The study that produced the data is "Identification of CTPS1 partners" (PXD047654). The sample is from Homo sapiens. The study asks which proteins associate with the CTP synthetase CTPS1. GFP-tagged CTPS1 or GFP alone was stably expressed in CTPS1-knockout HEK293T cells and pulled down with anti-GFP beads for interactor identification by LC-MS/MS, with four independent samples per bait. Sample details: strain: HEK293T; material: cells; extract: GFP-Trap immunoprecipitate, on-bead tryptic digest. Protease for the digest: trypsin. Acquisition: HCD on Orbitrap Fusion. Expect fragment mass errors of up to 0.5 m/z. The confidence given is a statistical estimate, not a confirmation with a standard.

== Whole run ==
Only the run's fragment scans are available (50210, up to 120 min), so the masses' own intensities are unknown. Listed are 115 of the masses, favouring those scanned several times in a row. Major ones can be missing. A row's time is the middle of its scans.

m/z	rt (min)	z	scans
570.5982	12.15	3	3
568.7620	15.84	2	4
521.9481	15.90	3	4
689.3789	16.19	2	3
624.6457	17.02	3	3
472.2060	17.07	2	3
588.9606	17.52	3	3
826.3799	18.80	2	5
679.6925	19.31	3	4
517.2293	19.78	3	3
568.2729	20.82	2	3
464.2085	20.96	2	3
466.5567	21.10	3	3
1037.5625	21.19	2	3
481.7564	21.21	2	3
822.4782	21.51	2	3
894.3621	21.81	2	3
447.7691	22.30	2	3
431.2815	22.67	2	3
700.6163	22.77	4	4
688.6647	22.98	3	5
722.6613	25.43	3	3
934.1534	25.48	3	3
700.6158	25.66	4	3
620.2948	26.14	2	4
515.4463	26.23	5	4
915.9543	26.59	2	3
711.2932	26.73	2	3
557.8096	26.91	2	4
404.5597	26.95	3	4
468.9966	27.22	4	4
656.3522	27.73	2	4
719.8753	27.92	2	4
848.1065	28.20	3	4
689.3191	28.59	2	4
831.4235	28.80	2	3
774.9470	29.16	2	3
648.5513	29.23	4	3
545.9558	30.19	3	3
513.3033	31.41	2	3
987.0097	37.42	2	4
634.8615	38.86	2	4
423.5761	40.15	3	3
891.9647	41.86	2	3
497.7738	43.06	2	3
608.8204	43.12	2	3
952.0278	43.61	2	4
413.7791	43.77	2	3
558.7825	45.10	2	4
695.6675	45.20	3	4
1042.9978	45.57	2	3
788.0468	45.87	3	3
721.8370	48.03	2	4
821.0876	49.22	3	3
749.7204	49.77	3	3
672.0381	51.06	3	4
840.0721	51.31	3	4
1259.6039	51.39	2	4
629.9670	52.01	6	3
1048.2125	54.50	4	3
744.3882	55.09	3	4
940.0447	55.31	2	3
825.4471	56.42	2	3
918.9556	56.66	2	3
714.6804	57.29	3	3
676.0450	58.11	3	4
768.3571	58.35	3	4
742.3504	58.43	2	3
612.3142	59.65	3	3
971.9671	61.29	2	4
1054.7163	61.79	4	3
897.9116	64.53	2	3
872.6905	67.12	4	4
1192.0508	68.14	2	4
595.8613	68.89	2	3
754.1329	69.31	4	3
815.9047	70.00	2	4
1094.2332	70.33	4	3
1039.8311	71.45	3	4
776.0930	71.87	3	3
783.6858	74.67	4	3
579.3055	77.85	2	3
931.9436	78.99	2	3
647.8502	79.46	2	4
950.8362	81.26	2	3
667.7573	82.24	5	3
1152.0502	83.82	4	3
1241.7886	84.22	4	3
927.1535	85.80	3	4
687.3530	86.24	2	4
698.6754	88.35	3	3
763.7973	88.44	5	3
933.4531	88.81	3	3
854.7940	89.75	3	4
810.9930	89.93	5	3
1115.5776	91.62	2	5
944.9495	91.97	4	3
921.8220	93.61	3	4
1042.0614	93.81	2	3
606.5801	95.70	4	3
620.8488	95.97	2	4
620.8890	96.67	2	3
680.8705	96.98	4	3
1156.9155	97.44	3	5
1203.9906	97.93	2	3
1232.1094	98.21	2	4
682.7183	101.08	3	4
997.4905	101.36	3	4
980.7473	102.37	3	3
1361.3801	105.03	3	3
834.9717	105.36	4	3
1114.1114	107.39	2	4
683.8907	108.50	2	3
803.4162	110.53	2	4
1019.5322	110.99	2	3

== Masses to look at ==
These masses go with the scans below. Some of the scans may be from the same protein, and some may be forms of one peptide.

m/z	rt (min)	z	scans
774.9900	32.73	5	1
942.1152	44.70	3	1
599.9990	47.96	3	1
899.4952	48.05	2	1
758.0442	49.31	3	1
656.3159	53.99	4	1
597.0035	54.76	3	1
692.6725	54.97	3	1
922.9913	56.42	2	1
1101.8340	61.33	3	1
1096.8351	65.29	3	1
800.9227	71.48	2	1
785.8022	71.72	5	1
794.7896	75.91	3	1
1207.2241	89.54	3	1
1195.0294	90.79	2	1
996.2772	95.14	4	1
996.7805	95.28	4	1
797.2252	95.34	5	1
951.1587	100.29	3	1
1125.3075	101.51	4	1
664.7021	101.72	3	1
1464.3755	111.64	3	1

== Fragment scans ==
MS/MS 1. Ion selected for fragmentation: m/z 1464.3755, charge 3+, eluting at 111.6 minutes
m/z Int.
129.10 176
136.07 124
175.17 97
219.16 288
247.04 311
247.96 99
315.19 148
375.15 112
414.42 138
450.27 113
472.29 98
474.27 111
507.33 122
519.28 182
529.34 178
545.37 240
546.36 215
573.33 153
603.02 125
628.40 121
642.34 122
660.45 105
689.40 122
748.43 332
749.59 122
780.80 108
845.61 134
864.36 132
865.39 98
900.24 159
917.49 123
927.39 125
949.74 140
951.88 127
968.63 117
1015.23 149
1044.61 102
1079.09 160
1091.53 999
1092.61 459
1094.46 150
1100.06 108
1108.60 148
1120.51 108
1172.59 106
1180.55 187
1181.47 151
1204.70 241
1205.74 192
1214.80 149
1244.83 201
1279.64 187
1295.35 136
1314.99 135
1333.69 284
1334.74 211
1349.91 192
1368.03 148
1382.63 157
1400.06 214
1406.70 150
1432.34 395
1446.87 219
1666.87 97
Peptide: VFVGGLSPDTSEEQIKEYFGAFGEIENIELPMDTKTNER via the M+1 peak 0.90
Protein: Heterogeneous nuclear ribonucleoprotein D-like (HNRNPDL, O14979)
What each peak is: 136.07 [immonium Y], 175.17 [y(1)], 219.16 [a(2)], 247.04 [b(2)], 519.28 [y(4)], 545.37 [a(6)], 573.33 [b(6)], 603.02 [y(10)^2+], 642.34 [b(7)-H2O], 660.45 [b(7)], 748.43 [y(6)], 749.59 [y(6) iso1], 845.61 [y(14)^2+], 1091.53 [y(9)], 1204.70 [y(10)], 1205.74 [y(10) iso1], 1333.69 [y(11)], 1334.74 [y(11) iso1]

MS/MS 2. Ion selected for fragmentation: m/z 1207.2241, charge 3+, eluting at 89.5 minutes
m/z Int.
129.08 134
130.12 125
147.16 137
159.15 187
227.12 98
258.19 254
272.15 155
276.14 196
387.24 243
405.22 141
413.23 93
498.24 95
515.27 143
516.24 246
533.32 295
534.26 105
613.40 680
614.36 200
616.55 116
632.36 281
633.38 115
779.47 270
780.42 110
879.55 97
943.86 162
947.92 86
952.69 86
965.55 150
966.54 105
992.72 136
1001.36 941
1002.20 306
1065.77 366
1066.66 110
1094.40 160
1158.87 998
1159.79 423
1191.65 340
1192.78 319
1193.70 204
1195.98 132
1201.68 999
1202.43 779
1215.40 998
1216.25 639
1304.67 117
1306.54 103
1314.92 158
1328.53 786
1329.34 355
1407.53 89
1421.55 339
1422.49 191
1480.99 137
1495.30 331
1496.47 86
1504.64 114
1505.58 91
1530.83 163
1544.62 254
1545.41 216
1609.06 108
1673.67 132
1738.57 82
Peptide: RDLIDNSFNRYTFNEDEGELPEWFVQEEK 0.99
Protein: pre-rRNA 2'-O-ribose RNA methyltransferase FTSJ3 (FTSJ3, Q8IY81)
What each peak is: 129.08 [a(1) or y(1)-H2O], 147.16 [y(1)], 159.15 [immonium W], 258.19 [y(2)-H2O], 272.15 [b(2)], 276.14 [y(2)], 387.24 [y(3)-H2O], 405.22 [y(3)], 498.24 [b(4)], 515.27 [y(4)-H2O], 516.24 [y(4)-NH3], 533.32 [y(4)], 534.26 [y(4) iso1], 613.40 [b(5)], 616.55 [b(10)^2+], 632.36 [y(5)], 633.38 [y(5) iso1], 779.47 [y(6)], 780.42 [y(6) iso1], 943.86 [b(15)^2+], 947.92 [b(23)^3+], 965.55 [y(7)], 966.54 [y(7) iso1], 1001.36 [b(16)^2+], 1065.77 [b(17)^2+], 1094.40 [b(18)^2+ or y(8)], 1158.87 [b(19)^2+ or b(28)^3+], 1191.65 [y(9)], 1192.78 [y(9) iso1], 1201.68 [precursor-H2O^3+], 1215.40 [b(20)^2+], 1304.67 [y(10)], 1328.53 [b(22)^2+], 1421.55 [b(23)^2+], 1504.64 [y(24)^2+], 1544.62 [b(25)^2+]

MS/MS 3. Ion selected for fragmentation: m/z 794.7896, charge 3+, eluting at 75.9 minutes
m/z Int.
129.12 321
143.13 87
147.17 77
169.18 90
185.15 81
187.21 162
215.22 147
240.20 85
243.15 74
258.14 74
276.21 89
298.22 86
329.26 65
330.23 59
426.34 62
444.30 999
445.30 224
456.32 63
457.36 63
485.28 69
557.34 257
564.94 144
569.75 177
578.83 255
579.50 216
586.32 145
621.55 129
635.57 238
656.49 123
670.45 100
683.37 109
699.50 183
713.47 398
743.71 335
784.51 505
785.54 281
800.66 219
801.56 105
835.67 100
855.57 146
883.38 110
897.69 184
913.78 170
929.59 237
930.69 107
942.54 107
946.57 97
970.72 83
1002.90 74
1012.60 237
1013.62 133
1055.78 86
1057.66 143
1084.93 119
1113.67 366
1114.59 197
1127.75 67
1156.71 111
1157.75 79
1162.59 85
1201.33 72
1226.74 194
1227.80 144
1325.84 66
Peptide: LTGGKEITEKVITDIAGVIPAEK 0.99
Protein: Replication factor C subunit 4 (RFC4, P35249)
What each peak is: 129.12 [y(1)-H2O], 147.17 [y(1)], 187.21 [a(2)], 215.22 [b(2)], 258.14 [y(2)-H2O], 276.21 [y(2)], 426.34 [y(4)-H2O], 444.30 [y(4)], 445.30 [y(4) iso1], 457.36 [b(5)], 485.28 [y(14)^3+], 557.34 [y(5)], 578.83 [b(11)^2+], 586.32 [b(6)], 635.57 [b(12)^2+], 656.49 [y(6)], 699.50 [b(7)], 713.47 [y(7)], 743.71 [b(14)^2+], 784.51 [y(8)], 785.54 [y(8) iso1], 835.67 [b(16)^2+], 897.69 [y(9)], 913.78 [b(18)^2+], 929.59 [b(9)], 930.69 [b(9) iso1], 1012.60 [y(10)], 1013.62 [y(10) iso1], 1057.66 [b(10)], 1084.93 [y(21)^2+], 1113.67 [y(11)], 1114.59 [y(11) iso1], 1156.71 [b(11)], 1157.75 [b(11) iso1], 1226.74 [y(12)], 1227.80 [y(12) iso1], 1325.84 [y(13)]

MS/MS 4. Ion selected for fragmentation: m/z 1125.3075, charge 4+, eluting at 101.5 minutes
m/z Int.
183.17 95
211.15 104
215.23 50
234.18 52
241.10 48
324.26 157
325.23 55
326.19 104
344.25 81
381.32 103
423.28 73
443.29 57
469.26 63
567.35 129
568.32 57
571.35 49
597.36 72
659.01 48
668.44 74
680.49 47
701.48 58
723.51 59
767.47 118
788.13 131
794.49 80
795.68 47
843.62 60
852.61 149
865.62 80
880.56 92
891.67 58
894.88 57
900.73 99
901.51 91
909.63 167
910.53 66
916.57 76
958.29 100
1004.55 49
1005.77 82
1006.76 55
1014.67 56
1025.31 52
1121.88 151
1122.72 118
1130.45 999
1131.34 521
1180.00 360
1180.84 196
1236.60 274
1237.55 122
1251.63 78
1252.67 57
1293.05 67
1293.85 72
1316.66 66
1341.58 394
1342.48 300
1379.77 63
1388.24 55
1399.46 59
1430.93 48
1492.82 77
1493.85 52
Peptide: LTEVQDDKEEEEEENPLLVPLEEKAVLQEEQANLWFSK 0.99
Protein: pre-rRNA 2'-O-ribose RNA methyltransferase FTSJ3 (FTSJ3, Q8IY81)
What each peak is: 215.23 [b(2)], 234.18 [y(2)], 326.19 [b(3)-H2O], 344.25 [b(3)], 381.32 [y(3)], 443.29 [b(4)], 567.35 [y(4)], 568.32 [y(4) iso1], 571.35 [b(5)], 659.01 [b(11)^2+], 668.44 [b(6)-H2O], 680.49 [y(5)], 723.51 [b(12)^2+], 788.13 [b(13)^2+], 794.49 [y(6)], 795.68 [y(6) iso1], 852.61 [b(14)^2+], 865.62 [y(7)], 909.63 [b(15)^2+], 958.29 [b(16)^2+], 1005.77 [b(17)-H2O^2+], 1014.67 [b(17)^2+], 1025.31 [y(17)^2+], 1130.45 [y(19)^2+], 1180.00 [y(20)^2+], 1236.60 [y(21)^2+], 1251.63 [y(10)], 1252.67 [y(10) iso1], 1293.05 [y(22)^2+], 1316.66 [b(11)], 1341.58 [y(23)^2+], 1379.77 [y(11)], 1492.82 [y(12)], 1493.85 [y(12) iso1]

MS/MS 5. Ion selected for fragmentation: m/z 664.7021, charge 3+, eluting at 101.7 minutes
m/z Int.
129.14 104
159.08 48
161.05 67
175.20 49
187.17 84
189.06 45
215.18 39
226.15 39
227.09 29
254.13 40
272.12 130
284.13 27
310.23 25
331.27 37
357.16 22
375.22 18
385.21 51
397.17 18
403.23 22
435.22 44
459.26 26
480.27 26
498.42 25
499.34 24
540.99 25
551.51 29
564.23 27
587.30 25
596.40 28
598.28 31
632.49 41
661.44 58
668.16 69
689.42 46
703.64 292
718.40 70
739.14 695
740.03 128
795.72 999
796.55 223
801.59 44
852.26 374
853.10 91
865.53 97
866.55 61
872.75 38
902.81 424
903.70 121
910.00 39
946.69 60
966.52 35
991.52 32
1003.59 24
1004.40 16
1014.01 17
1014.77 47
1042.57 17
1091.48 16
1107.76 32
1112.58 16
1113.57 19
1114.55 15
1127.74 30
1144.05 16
Peptide: TSTILAAARELFGPELFR 0.99
Protein: Replication factor C subunit 4 (RFC4, P35249)
What each peak is: 175.20 [y(1)], 189.06 [b(2)], 272.12 [b(3)-H2O], 331.27 [y(5)^2+], 385.21 [b(4)-H2O], 403.23 [b(4)], 498.42 [b(5)-H2O], 587.30 [b(6)], 632.49 [y(10)^2+], 661.44 [y(5)], 668.16 [y(11)^2+], 703.64 [y(12)^2+], 718.40 [y(6)], 739.14 [y(13)^2+], 795.72 [y(14)^2+], 852.26 [y(15)^2+], 865.53 [y(7)], 866.55 [y(7) iso1], 902.81 [y(16)^2+], 1014.77 [b(10)], 1107.76 [y(9)], 1127.74 [b(11)]

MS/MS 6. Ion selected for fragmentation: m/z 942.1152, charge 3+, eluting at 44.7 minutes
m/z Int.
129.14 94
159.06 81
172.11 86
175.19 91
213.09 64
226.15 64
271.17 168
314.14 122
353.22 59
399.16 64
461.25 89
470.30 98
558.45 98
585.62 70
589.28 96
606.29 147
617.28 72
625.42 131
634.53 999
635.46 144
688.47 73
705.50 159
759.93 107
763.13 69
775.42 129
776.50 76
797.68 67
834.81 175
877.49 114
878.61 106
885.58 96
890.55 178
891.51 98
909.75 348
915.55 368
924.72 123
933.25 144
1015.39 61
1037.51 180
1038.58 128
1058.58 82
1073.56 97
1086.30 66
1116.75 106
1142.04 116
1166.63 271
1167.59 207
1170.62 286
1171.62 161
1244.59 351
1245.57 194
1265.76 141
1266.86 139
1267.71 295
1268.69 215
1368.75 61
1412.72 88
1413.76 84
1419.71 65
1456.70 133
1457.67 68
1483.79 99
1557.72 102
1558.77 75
Peptide: WEETRTPESQPDTPPGTPLVSQDEK 0.90
Protein: Bifunctional polynucleotide phosphatase/kinase (PNKP, Q96T60)
What each peak is: 129.14 [y(1)-H2O], 353.22 [y(6)^2+], 589.28 [y(5)-NH3], 606.29 [y(5)], 625.42 [y(12)-H2O^2+], 634.53 [y(12)^2+], 688.47 [y(6)-NH3], 705.50 [y(6)], 775.42 [a(6)], 915.55 [y(8)], 1073.56 [y(10)], 1170.62 [y(11)], 1171.62 [y(11) iso1], 1244.59 [b(10)], 1245.57 [b(10) iso1], 1267.71 [y(12)], 1268.69 [y(12) iso1], 1368.75 [y(13)], 1456.70 [b(12)], 1457.67 [b(12) iso1], 1483.79 [y(14)], 1557.72 [b(13)], 1558.77 [b(13) iso1]

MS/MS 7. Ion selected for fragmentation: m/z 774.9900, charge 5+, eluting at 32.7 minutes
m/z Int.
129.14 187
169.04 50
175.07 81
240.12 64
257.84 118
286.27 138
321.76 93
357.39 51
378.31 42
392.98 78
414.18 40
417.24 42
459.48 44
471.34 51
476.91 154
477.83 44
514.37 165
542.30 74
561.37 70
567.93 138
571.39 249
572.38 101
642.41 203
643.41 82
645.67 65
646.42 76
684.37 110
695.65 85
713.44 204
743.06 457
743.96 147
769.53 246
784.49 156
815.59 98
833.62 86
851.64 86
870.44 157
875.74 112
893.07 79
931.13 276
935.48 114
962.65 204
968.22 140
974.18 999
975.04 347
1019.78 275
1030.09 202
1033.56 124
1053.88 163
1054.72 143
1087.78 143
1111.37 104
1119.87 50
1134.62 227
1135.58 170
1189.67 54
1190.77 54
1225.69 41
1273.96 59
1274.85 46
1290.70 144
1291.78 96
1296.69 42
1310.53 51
Peptide: KAEAAAAAMATPARPGEAEDAAERPLQDEPAAAAGPGKGR 0.90
Protein: Zinc finger CCHC domain-containing protein 3 (ZCCHC3, Q9NUD5)
What each peak is: 175.07 [y(1)], 257.84 [y(5)^2+], 286.27 [y(6)^2+], 321.76 [y(7)^2+], 357.39 [y(8)^2+], 392.98 [y(9)^2+], 417.24 [y(4)], 471.34 [b(5)], 476.91 [y(11)^2+], 514.37 [y(5)], 542.30 [b(6)], 571.39 [y(6)], 572.38 [y(6) iso1], 642.41 [y(7)], 643.41 [y(7) iso1], 684.37 [b(8)], 713.44 [y(8)], 784.49 [y(9)], 815.59 [b(9)], 833.62 [b(18)^2+], 931.13 [b(28)^3+], 935.48 [y(11)-NH3], 974.18 [b(29)^3+], 1019.78 [y(31)^3+], 1030.09 [y(21)-H2O^2+ or b(31)^3+], 1053.88 [b(32)^3+], 1134.62 [y(35)^3+]

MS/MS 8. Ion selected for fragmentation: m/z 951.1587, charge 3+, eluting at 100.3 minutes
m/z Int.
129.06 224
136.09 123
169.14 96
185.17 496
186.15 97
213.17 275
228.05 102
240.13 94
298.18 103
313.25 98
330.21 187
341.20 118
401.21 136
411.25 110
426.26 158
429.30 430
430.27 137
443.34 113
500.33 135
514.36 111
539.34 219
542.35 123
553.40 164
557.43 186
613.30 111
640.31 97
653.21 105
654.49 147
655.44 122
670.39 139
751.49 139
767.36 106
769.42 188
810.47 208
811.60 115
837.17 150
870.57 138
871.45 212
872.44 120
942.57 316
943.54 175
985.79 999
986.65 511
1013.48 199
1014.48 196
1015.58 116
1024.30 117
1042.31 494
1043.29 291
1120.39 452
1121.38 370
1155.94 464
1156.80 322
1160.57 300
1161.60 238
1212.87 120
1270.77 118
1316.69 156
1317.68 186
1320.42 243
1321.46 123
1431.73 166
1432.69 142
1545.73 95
Peptide: VITDIAGVIPAEKIDGVFAACQSGSFDK 0.99
Protein: Replication factor C subunit 4 (RFC4, P35249)
What each peak is: 129.06 [y(1)-H2O], 185.17 [a(2)], 213.17 [b(2)], 411.25 [b(4)-H2O], 429.30 [b(4)], 430.27 [b(4) iso1], 514.36 [a(5)], 542.35 [b(5)], 553.40 [y(5)], 613.30 [b(6)], 640.31 [y(6)], 654.49 [b(13)^2+], 670.39 [b(7)], 751.49 [b(8)-H2O], 769.42 [b(8)], 837.17 [y(16)^2+], 871.45 [y(8)], 872.44 [y(8) iso1], 942.57 [y(9)], 943.54 [y(9) iso1], 985.79 [y(19)^2+], 1013.48 [y(10)], 1042.31 [y(20)^2+], 1120.39 [y(22)^2+], 1155.94 [y(23)^2+], 1160.57 [y(11)], 1161.60 [y(11) iso1], 1316.69 [y(13)], 1320.42 [y(26)^2+], 1431.73 [y(14)], 1432.69 [y(14) iso1]

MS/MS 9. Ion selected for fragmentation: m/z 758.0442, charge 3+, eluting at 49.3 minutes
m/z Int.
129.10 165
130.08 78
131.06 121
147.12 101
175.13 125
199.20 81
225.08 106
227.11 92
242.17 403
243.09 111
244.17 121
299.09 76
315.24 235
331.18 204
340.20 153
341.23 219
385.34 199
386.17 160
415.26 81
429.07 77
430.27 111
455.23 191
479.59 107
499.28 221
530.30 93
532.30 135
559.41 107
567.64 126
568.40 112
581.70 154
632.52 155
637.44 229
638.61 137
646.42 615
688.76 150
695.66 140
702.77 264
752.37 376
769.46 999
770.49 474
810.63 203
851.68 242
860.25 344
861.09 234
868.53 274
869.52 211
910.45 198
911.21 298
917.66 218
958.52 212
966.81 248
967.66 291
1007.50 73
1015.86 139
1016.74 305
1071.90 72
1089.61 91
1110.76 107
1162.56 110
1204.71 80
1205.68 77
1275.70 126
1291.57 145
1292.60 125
Peptide: SRGPKSDDDGFEIVPIEDPAK 0.99
Protein: pre-rRNA 2'-O-ribose RNA methyltransferase FTSJ3 (FTSJ3, Q8IY81)
What each peak is: 129.10 [y(1)-H2O], 147.12 [y(1)], 227.11 [b(2)-NH3], 244.17 [b(2)], 315.24 [y(3)], 385.34 [y(7)^2+], 430.27 [y(4)], 499.28 [b(10)-H2O^2+], 559.41 [y(5)], 581.70 [b(11)^2+], 637.44 [b(12)-H2O^2+], 646.42 [b(12)^2+], 702.77 [b(13)^2+], 769.46 [y(7)], 770.49 [y(7) iso1], 868.53 [y(8)], 958.52 [b(9)], 1110.76 [y(10)], 1162.56 [b(11)], 1291.57 [b(12)], 1292.60 [b(12) iso1]

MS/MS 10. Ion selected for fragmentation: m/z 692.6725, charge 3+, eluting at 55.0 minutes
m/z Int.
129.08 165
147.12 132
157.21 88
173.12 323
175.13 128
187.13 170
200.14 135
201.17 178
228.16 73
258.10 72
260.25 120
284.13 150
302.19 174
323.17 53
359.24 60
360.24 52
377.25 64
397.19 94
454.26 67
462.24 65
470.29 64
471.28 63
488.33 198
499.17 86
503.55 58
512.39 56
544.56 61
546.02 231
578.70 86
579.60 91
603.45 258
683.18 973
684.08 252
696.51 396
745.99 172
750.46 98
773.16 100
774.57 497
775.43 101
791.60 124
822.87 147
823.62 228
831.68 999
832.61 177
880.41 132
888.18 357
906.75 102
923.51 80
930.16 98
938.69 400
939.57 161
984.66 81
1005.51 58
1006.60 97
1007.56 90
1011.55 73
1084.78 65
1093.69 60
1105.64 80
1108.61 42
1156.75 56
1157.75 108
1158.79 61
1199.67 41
Peptide: SLTINGVADDDALAEERMR 0.99
Protein: DnaJ homolog subfamily B member 6 (DNAJB6, O75190)
What each peak is: 157.21 [y(1)-H2O], 173.12 [a(2)], 175.13 [y(1)], 201.17 [b(2)], 284.13 [b(3)-H2O], 302.19 [b(3)], 462.24 [y(3)], 488.33 [y(8)^2+], 512.39 [b(5)-NH3], 546.02 [y(9)^2+], 603.45 [y(10)^2+], 696.51 [y(12)^2+], 745.99 [y(13)^2+], 774.57 [y(14)^2+], 791.60 [y(6)], 831.68 [y(15)^2+], 888.18 [y(16)^2+], 938.69 [y(17)^2+]

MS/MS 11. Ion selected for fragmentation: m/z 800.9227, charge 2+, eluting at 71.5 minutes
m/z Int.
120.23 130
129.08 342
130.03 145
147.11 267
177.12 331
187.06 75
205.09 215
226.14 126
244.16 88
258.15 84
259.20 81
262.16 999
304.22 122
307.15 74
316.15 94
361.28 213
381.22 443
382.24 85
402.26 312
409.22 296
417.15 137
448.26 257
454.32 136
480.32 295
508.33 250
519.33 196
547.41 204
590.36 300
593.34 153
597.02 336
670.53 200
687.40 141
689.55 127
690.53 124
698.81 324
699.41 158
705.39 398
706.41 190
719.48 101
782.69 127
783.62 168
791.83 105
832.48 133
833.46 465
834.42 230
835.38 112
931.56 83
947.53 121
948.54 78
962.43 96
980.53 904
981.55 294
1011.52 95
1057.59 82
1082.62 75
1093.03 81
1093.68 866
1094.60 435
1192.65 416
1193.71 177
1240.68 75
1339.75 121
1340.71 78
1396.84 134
Peptide: GFGFVLFKDAASVDK 0.99
Protein: Heterogeneous nuclear ribonucleoprotein D-like (HNRNPDL, O14979)
What each peak is: 120.23 [immonium F], 129.08 [y(1)-H2O], 147.11 [y(1)], 177.12 [a(2)], 187.06 [b(2)-H2O], 205.09 [b(2)], 244.16 [b(3)-H2O or y(2)-H2O], 262.16 [y(2) or b(3)], 361.28 [y(3)], 381.22 [a(4)], 409.22 [b(4)], 417.15 [y(8)^2+], 448.26 [y(4)], 480.32 [a(5)], 508.33 [b(5)], 519.33 [y(5)], 547.41 [y(10)^2+], 590.36 [y(6)], 593.34 [a(6)], 597.02 [y(11)^2+], 670.53 [y(12)^2+ or b(13)^2+], 687.40 [y(7)-H2O], 698.81 [y(13)^2+], 705.39 [y(7)], 706.41 [y(7) iso1], 791.83 [precursor-H2O^2+], 833.46 [y(8)], 834.42 [y(8) iso1], 980.53 [y(9)], 981.55 [y(9) iso1], 1011.52 [b(9)], 1082.62 [b(10)], 1093.68 [y(10)], 1094.60 [y(10) iso1], 1192.65 [y(11)], 1193.71 [y(11) iso1], 1240.68 [b(12)], 1339.75 [y(12) or b(13)], 1396.84 [y(13)]

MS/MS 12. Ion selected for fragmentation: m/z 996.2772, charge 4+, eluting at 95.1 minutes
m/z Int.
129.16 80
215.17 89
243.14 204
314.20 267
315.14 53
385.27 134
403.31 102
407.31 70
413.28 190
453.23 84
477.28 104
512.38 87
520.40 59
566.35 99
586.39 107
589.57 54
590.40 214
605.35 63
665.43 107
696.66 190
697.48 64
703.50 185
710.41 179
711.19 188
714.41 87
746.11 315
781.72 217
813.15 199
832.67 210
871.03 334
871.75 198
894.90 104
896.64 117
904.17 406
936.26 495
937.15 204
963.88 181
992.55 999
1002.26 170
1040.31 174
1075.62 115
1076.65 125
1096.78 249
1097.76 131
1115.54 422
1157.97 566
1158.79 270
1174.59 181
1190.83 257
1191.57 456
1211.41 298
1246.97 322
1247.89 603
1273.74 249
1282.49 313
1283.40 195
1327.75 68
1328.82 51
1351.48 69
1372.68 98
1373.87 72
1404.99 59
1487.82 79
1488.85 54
Peptide: LEAVVKDLIDEGHAATQLVNQLHDVVVENNLSDKQK 0.99
Protein: Replication factor C subunit 4 (RFC4, P35249)
What each peak is: 129.16 [y(1)-H2O], 215.17 [a(2)], 243.14 [b(2)], 314.20 [b(3)], 385.27 [y(3)-H2O or a(4)], 403.31 [y(3)], 413.28 [b(4)], 512.38 [b(5)], 605.35 [y(5)], 710.41 [b(13)^2+], 746.11 [b(14)^2+], 781.72 [b(15)^2+], 813.15 [y(14)^2+], 832.67 [y(7) or b(23)^3+], 871.03 [b(24)^3+], 904.17 [b(25)^3+], 1002.26 [b(19)^2+], 1040.31 [y(18)^2+], 1075.62 [y(9)], 1076.65 [y(29)^3+], 1096.78 [y(19)^2+ or b(10)], 1157.97 [y(31)^3+], 1174.59 [y(10)], 1190.83 [y(32)^3+], 1211.41 [y(21)^2+], 1246.97 [y(22)^2+], 1273.74 [y(11)], 1282.49 [y(23)^2+], 1372.68 [y(12)], 1373.87 [y(12) iso1], 1404.99 [b(26)^2+], 1487.82 [y(13)], 1488.85 [y(13) iso1]

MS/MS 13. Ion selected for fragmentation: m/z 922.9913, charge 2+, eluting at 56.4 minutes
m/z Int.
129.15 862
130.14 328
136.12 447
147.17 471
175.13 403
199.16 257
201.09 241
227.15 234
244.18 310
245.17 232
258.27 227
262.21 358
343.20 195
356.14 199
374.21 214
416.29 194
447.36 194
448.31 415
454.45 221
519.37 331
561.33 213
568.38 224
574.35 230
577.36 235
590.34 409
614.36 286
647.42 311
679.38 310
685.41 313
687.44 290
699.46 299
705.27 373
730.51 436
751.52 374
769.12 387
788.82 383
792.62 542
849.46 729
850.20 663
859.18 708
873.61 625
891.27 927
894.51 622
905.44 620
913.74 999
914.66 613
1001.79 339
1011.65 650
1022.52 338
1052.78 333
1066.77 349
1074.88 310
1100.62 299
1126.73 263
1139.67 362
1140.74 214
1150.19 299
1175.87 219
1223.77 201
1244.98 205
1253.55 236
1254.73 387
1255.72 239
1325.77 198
Peptide: SRGFGFVLFKDAASVDK via the M+1 peak 0.99
Protein: Heterogeneous nuclear ribonucleoprotein D-like (HNRNPDL, O14979)
What each peak is: 129.15 [y(1)-H2O], 147.17 [y(1)], 227.15 [b(2)-NH3], 244.18 [b(2)], 262.21 [y(2)], 343.20 [y(3)-H2O], 448.31 [y(4) or b(4)], 519.37 [y(5)], 590.34 [y(6)], 687.44 [y(7)-H2O], 705.27 [y(7)], 751.52 [b(7)], 849.46 [b(16)^2+], 913.74 [precursor-H2O^2+], 1011.65 [b(9)], 1139.67 [b(10)], 1140.74 [b(10) iso1], 1254.73 [b(11)], 1255.72 [b(11) iso1], 1325.77 [b(12)]

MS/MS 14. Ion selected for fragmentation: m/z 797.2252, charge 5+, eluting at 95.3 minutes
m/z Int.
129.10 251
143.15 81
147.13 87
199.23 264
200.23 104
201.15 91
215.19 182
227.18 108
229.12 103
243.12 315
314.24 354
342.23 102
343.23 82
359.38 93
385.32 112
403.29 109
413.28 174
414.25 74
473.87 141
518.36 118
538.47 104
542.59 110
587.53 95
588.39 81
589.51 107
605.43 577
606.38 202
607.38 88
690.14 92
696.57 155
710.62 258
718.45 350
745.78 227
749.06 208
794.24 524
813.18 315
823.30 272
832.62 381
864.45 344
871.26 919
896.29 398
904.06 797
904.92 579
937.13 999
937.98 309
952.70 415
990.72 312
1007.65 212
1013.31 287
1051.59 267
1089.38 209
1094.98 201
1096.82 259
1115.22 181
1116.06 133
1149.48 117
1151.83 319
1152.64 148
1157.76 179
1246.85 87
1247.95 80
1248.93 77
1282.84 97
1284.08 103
The same neutral mass as scan 12, in a different charge state and at about the same time. Shared peaks include scan 12's b(4), b(13)^2+, b(24)^3+, b(25)^3+, y(3), y(5), y(14)^2+ and y(22)^2+.
Peptide: LEAVVKDLIDEGHAATQLVNQLHDVVVENNLSDKQK 0.99
Protein: Replication factor C subunit 4 (RFC4, P35249)
What each peak is: 129.10 [y(1)-H2O], 147.13 [y(1)], 215.19 [a(2)], 243.12 [b(2)], 314.24 [b(3)], 385.32 [y(3)-H2O or a(4)], 403.29 [y(3)], 413.28 [b(4)], 473.87 [y(8)^2+], 518.36 [y(4)], 538.47 [y(9)^2+], 605.43 [y(5)], 606.38 [y(5) iso1], 710.62 [b(13)^2+], 718.45 [y(6)], 813.18 [y(14)^2+], 832.62 [y(7)], 871.26 [b(24)^3+], 896.29 [b(17)^2+], 904.06 [b(25)^3+], 937.13 [b(26)^3+], 952.70 [b(18)^2+], 990.72 [y(17)^2+], 1013.31 [b(28)^3+], 1096.82 [y(19)^2+ or b(10)], 1157.76 [y(31)^3+ or y(10)-NH3], 1246.85 [y(22)^2+], 1282.84 [b(12)]

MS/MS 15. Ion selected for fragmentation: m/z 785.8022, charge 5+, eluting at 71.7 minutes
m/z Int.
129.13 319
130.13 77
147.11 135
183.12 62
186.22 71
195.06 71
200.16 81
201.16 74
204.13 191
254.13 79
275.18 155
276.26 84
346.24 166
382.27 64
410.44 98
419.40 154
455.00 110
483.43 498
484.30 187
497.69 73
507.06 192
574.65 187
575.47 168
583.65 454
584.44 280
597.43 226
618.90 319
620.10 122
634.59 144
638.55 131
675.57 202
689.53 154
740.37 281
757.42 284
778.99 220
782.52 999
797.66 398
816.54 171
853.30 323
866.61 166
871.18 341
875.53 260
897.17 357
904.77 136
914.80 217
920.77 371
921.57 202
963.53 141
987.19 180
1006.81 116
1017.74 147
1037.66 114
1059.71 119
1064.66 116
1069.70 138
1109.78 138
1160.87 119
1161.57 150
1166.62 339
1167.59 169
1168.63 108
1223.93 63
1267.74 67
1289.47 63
Peptide: unknown

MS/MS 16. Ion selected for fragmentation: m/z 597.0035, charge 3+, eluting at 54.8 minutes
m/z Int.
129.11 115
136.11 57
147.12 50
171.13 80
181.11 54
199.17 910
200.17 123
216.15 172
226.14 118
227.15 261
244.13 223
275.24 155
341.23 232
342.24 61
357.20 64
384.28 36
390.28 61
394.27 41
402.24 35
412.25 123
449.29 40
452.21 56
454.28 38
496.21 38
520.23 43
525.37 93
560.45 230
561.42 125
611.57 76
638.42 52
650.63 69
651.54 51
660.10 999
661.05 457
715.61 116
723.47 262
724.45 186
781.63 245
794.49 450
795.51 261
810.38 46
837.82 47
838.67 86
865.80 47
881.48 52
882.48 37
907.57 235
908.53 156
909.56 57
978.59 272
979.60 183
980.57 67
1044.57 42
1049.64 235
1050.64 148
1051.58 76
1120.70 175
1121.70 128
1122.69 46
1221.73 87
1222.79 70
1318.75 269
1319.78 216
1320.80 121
Peptide: LQVEQAPHSSPGAKLVK 0.65; something unlisted 0.35
Protein: Guanosine-3',5'-bis(diphosphate) 3'-pyrophosphohydrolase MESH1 (HDDC3, Q8N4P3), if the peptide is right
What each peak is: 129.11 [y(1)-H2O], 147.12 [y(1)], 244.13 [y(4)^2+], 341.23 [b(3)], 660.10 [y(13)^2+], 838.67 [y(16)^2+], 1120.70 [y(11)], 1121.70 [y(11) iso1]

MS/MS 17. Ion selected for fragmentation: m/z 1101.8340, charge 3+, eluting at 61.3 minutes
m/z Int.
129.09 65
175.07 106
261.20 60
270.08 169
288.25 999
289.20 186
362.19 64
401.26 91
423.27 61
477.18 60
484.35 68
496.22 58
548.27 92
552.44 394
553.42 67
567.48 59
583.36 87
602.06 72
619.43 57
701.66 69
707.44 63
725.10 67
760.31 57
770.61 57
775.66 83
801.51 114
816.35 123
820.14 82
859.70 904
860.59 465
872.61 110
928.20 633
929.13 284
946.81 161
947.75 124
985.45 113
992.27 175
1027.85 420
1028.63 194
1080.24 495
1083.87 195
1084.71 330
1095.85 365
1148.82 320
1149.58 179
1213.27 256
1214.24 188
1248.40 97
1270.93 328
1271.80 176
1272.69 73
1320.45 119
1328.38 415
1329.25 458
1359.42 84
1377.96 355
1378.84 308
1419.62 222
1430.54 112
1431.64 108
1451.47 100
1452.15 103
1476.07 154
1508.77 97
Peptide: ASEIM[+15.9949]VDDEELAQHPATTEDIRVCCQDIR 0.99
Protein: pre-rRNA 2'-O-ribose RNA methyltransferase FTSJ3 (FTSJ3, Q8IY81)
What each peak is: 175.07 [y(1)], 270.08 [b(3)-H2O or y(2)-H2O], 288.25 [y(2)], 401.26 [b(4)], 548.27 [b(5)], 619.43 [a(6)], 992.27 [y(8)], 1095.85 [precursor-H2O^3+], 1248.40 [b(11)], 1329.25 [y(23)^2+], 1419.62 [a(13)], 1430.54 [b(13)-NH3], 1431.64 [b(13)-NH3 iso1], 1451.47 [b(26)^2+], 1452.15 [y(25)^2+], 1508.77 [y(26)^2+ or b(27)^2+]

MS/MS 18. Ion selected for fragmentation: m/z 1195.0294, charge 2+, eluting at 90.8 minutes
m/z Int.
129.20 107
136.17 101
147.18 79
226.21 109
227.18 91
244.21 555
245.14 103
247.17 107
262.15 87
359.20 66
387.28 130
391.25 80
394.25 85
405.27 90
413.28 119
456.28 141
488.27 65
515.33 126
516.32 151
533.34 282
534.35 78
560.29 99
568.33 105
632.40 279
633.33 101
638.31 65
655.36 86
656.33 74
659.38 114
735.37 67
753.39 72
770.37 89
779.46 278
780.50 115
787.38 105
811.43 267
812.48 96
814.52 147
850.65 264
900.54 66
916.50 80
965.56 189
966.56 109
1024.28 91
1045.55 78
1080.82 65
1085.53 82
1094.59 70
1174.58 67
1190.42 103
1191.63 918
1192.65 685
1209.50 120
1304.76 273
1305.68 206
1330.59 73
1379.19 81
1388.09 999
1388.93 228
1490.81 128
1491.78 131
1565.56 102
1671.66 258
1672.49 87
Relative to scan 2, this peptide measures about 1230.61 Da lighter. The peaks in common include that scan's y(1), y(3), y(4), y(5), y(6), y(7), y(9) and y(10).
Peptide: YTFNEDEGELPEWFVQEEK 0.99
Protein: pre-rRNA 2'-O-ribose RNA methyltransferase FTSJ3 (FTSJ3, Q8IY81)
What each peak is: 129.20 [y(1)-H2O], 147.18 [y(1)], 247.17 [b(2)-H2O], 387.28 [y(3)-H2O], 394.25 [b(3)-H2O], 405.27 [y(3)], 515.33 [y(4)-H2O], 516.32 [y(4)-NH3], 533.34 [y(4)], 534.35 [y(4) iso1], 632.40 [y(5)], 633.33 [y(5) iso1], 638.31 [b(5)-NH3], 655.36 [b(5)], 753.39 [b(6)-NH3], 770.37 [b(6)], 779.46 [y(6)], 780.50 [y(6) iso1], 965.56 [y(7)], 966.56 [y(7) iso1], 1085.53 [b(9)], 1094.59 [y(8)], 1174.58 [y(9)-NH3], 1191.63 [y(9)], 1192.65 [y(9) iso1], 1304.76 [y(10)], 1305.68 [y(10) iso1], 1490.81 [y(12)], 1491.78 [y(12) iso1]

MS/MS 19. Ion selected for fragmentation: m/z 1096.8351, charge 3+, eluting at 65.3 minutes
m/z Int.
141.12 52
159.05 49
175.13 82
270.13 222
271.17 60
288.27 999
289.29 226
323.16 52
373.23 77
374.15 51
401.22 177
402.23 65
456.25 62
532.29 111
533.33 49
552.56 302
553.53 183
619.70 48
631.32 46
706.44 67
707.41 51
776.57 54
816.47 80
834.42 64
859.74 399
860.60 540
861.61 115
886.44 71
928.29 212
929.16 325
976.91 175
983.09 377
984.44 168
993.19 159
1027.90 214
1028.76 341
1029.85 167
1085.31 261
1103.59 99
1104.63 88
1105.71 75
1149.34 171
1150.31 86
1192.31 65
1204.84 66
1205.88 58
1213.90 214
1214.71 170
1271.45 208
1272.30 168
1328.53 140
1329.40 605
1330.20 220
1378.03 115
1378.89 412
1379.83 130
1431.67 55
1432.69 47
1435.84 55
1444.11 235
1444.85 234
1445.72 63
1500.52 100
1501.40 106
Peptide: ASEIMVDDEELAQHPATTEDIRVCCQDIR via the M+1 peak 0.75; ASEIMVDDEELAQ[+0.9840]HPATTEDIRVCCQDIR 0.10; something unlisted 0.15
Protein: pre-rRNA 2'-O-ribose RNA methyltransferase FTSJ3 (FTSJ3, Q8IY81)
What each peak is under the best match: 141.12 [b(2)-H2O], 159.05 [b(2)], 175.13 [y(1)], 270.13 [b(3)-H2O or y(2)-H2O], 288.27 [y(2)], 373.23 [a(4)], 401.22 [b(4)], 402.23 [b(4) iso1], 532.29 [b(5)], 533.33 [b(5) iso1], 619.70 [y(16)^3+], 631.32 [b(6)], 860.60 [y(15)^2+], 929.16 [y(16)^2+], 993.19 [y(17)^2+], 1028.76 [y(18)^2+], 1085.31 [y(19)^2+], 1213.90 [y(21)^2+], 1271.45 [y(22)^2+], 1329.40 [y(23)^2+], 1378.89 [y(24)^2+], 1431.67 [b(13)], 1444.11 [y(25)^2+], 1500.52 [b(27)^2+ or y(26)^2+]

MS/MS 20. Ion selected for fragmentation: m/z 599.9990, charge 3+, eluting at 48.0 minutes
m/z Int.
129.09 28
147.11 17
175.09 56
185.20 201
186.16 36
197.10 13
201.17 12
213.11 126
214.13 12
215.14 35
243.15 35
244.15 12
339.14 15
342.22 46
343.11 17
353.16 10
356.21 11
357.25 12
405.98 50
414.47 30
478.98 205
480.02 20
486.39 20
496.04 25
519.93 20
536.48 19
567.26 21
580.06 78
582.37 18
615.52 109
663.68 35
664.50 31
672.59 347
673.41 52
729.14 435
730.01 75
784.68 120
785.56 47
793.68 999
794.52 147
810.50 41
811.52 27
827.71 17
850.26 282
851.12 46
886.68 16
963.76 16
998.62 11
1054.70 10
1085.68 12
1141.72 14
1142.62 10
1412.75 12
Peptide: VLELNASDERGIQVVR 0.99
Protein: Replication factor C subunit 4 (RFC4, P35249)
What each peak is: 175.09 [y(1)], 185.20 [a(2)], 213.11 [b(2)], 342.22 [b(3)], 414.47 [y(7)^2+], 478.98 [y(8)^2+], 567.26 [y(15)^3+], 580.06 [y(10)^2+], 615.52 [y(11)^2+], 672.59 [y(12)^2+], 729.14 [y(13)^2+], 784.68 [y(14)-H2O^2+], 793.68 [y(14)^2+], 810.50 [y(7)-NH3], 811.52 [y(7)-NH3 iso1], 850.26 [y(15)^2+]

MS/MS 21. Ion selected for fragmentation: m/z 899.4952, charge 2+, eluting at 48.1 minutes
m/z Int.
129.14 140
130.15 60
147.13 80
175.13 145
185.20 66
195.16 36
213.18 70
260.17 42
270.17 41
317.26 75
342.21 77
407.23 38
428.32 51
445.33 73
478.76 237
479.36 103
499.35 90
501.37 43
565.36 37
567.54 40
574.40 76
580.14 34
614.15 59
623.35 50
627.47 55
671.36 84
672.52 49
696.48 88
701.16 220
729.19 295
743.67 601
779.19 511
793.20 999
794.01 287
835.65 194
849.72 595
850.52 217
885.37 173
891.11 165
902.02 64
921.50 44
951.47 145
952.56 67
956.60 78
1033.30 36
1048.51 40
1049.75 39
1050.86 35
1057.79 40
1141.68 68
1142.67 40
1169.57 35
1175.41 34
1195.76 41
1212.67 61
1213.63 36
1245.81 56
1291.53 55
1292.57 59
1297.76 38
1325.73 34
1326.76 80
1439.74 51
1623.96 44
The same neutral mass as scan 20, in a different charge state and at about the same time. Shared peaks include that scan's b(2), b(3), y(1), y(8)^2+, y(13)^2+ and y(14)^2+.
Peptide: VLELNASDERGIQVVR 0.99
Protein: Replication factor C subunit 4 (RFC4, P35249)
What each peak is: 175.13 [y(1)], 185.20 [a(2)], 195.16 [b(2)-H2O], 213.18 [b(2)], 342.21 [b(3)], 478.76 [y(8)^2+], 501.37 [y(4)], 623.35 [b(6)-NH3], 671.36 [y(6)], 729.19 [y(13)^2+], 793.20 [y(14)^2+], 849.72 [y(15)^2+], 956.60 [y(8)], 1141.68 [y(10)-NH3], 1142.67 [y(10)-NH3 iso1], 1212.67 [y(11)-NH3], 1213.63 [y(11)-NH3 iso1], 1297.76 [b(12)], 1325.73 [y(12)-H2O], 1326.76 [y(12)-NH3], 1439.74 [y(13)-NH3], 1623.96 [b(15)]

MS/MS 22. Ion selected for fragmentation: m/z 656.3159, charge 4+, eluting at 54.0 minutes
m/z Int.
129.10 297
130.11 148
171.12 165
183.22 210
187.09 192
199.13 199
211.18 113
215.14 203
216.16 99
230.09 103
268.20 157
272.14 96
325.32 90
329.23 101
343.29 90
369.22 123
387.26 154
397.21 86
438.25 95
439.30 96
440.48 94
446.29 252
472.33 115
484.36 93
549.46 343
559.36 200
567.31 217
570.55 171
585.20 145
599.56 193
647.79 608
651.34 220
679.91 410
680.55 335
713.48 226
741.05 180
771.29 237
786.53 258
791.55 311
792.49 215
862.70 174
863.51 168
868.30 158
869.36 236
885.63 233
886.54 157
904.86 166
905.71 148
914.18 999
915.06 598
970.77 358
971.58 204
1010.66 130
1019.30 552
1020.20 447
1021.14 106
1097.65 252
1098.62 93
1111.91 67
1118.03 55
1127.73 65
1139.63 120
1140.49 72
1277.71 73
Peptide: LTATPTPLGGMTGFHMQ[+0.9840]TEDRTMK 0.70; LTATPTPLGGMTGFHMQTEDR[+0.9840]TMK 0.10; LTATPTPLGGMTGFHMQTEDRTMK via the M+1 peak 0.05; something unlisted 0.15
Protein: Splicing factor 3B subunit 1 (SF3B1, O75533)
What each peak is under the best match: 129.10 [y(1)-H2O], 187.09 [a(2)], 215.14 [b(2)], 268.20 [b(3)-H2O or y(4)^2+], 369.22 [b(4)-H2O], 387.26 [b(4)], 484.36 [b(5)], 567.31 [b(6)-H2O], 647.79 [y(17)^3+], 679.91 [y(18)^3+], 791.55 [y(13)^2+], 970.77 [y(17)^2+], 1019.30 [y(18)^2+], 1277.71 [y(10)]

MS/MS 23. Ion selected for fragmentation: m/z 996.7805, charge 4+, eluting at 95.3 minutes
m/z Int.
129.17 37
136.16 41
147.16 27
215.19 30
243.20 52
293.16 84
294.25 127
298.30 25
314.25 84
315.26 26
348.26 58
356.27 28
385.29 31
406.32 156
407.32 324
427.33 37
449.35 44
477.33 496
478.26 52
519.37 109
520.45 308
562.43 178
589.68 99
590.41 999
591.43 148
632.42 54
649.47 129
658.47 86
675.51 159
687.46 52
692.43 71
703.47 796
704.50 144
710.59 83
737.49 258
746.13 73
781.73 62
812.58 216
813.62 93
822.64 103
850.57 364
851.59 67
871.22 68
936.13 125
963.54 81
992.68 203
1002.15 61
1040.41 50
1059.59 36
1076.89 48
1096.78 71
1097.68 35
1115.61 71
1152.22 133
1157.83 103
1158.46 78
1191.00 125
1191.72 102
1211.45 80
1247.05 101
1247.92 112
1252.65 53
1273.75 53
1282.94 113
Peptide: LEAVVKDLIDEGHAATQLVNQLHDVVVENNLSDKQK via the M+2 peak 0.75; something unlisted 0.25
Protein: Replication factor C subunit 4 (RFC4, P35249), if the peptide is right
What each peak is: 147.16 [y(1)], 215.19 [a(2)], 243.20 [b(2)], 314.25 [b(3)], 710.59 [b(13)^2+], 737.49 [b(7)-H2O], 746.13 [b(14)^2+], 850.57 [b(8)-H2O], 851.59 [b(8)-H2O iso1], 963.54 [b(9)-H2O], 1002.15 [b(19)^2+], 1157.83 [y(31)^3+], 1191.00 [y(32)^3+], 1211.45 [y(21)^2+], 1247.05 [y(22)^2+]

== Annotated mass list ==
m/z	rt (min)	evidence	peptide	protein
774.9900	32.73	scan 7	KAEAAAAAMATPARPGEAEDAAERPLQDEPAAAAGPGKGR	ZCCHC3
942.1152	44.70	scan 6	WEETRTPESQPDTPPGTPLVSQDEK	PNKP
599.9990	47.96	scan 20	VLELNASDERGIQVVR	RFC4
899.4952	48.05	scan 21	VLELNASDERGIQVVR	RFC4
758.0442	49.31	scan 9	SRGPKSDDDGFEIVPIEDPAK	FTSJ3
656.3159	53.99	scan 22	LTATPTPLGGMTGFHMQ[+0.9840]TEDRTMK (modification uncertain)	SF3B1
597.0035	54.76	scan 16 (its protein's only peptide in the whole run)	LQVEQAPHSSPGAKLVK (uncertain)	HDDC3, if the peptide is right (rests on one peptide)
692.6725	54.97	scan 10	SLTINGVADDDALAEERMR	DNAJB6
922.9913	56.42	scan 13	SRGFGFVLFKDAASVDK via the M+1 peak	HNRNPDL
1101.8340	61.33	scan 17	ASEIM[+15.9949]VDDEELAQHPATTEDIRVCCQDIR	FTSJ3
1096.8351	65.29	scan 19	ASEIMVDDEELAQHPATTEDIRVCCQDIR via the M+1 peak (uncertain)	FTSJ3
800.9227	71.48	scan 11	GFGFVLFKDAASVDK	HNRNPDL
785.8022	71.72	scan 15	unknown	-
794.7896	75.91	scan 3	LTGGKEITEKVITDIAGVIPAEK	RFC4
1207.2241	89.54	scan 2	RDLIDNSFNRYTFNEDEGELPEWFVQEEK	FTSJ3
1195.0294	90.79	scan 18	YTFNEDEGELPEWFVQEEK	FTSJ3
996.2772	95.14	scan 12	LEAVVKDLIDEGHAATQLVNQLHDVVVENNLSDKQK	RFC4
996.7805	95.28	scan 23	LEAVVKDLIDEGHAATQLVNQLHDVVVENNLSDKQK via the M+2 peak (uncertain)	RFC4, if the peptide is right
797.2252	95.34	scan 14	LEAVVKDLIDEGHAATQLVNQLHDVVVENNLSDKQK	RFC4
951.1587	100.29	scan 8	VITDIAGVIPAEKIDGVFAACQSGSFDK	RFC4
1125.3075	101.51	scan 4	LTEVQDDKEEEEEENPLLVPLEEKAVLQEEQANLWFSK	FTSJ3
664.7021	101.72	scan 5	TSTILAAARELFGPELFR	RFC4
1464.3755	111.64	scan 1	VFVGGLSPDTSEEQIKEYFGAFGEIENIELPMDTKTNER via the M+1 peak	HNRNPDL

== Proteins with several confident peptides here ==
- Scans 1, 11 and 13: 3 peptides of Heterogeneous nuclear ribonucleoprotein D-like (HNRNPDL, O14979). These scans cover residues 188-204 and 235-273 of its 420 residues.
- Scans 2, 4, 9, 17, 18 and 19: 5 peptides of pre-rRNA 2'-O-ribose RNA methyltransferase FTSJ3 (FTSJ3, Q8IY81). These scans cover residues 270-298, 495-532, 639-659 and 682-710 of its 847 residues.
- Scans 3, 5, 8, 12, 14, 20 and 21: 5 peptides of Replication factor C subunit 4 (RFC4, P35249). These scans cover residues 85-102, 105-120 and 251-324 of its 363 residues. Scan 23 may belong here too.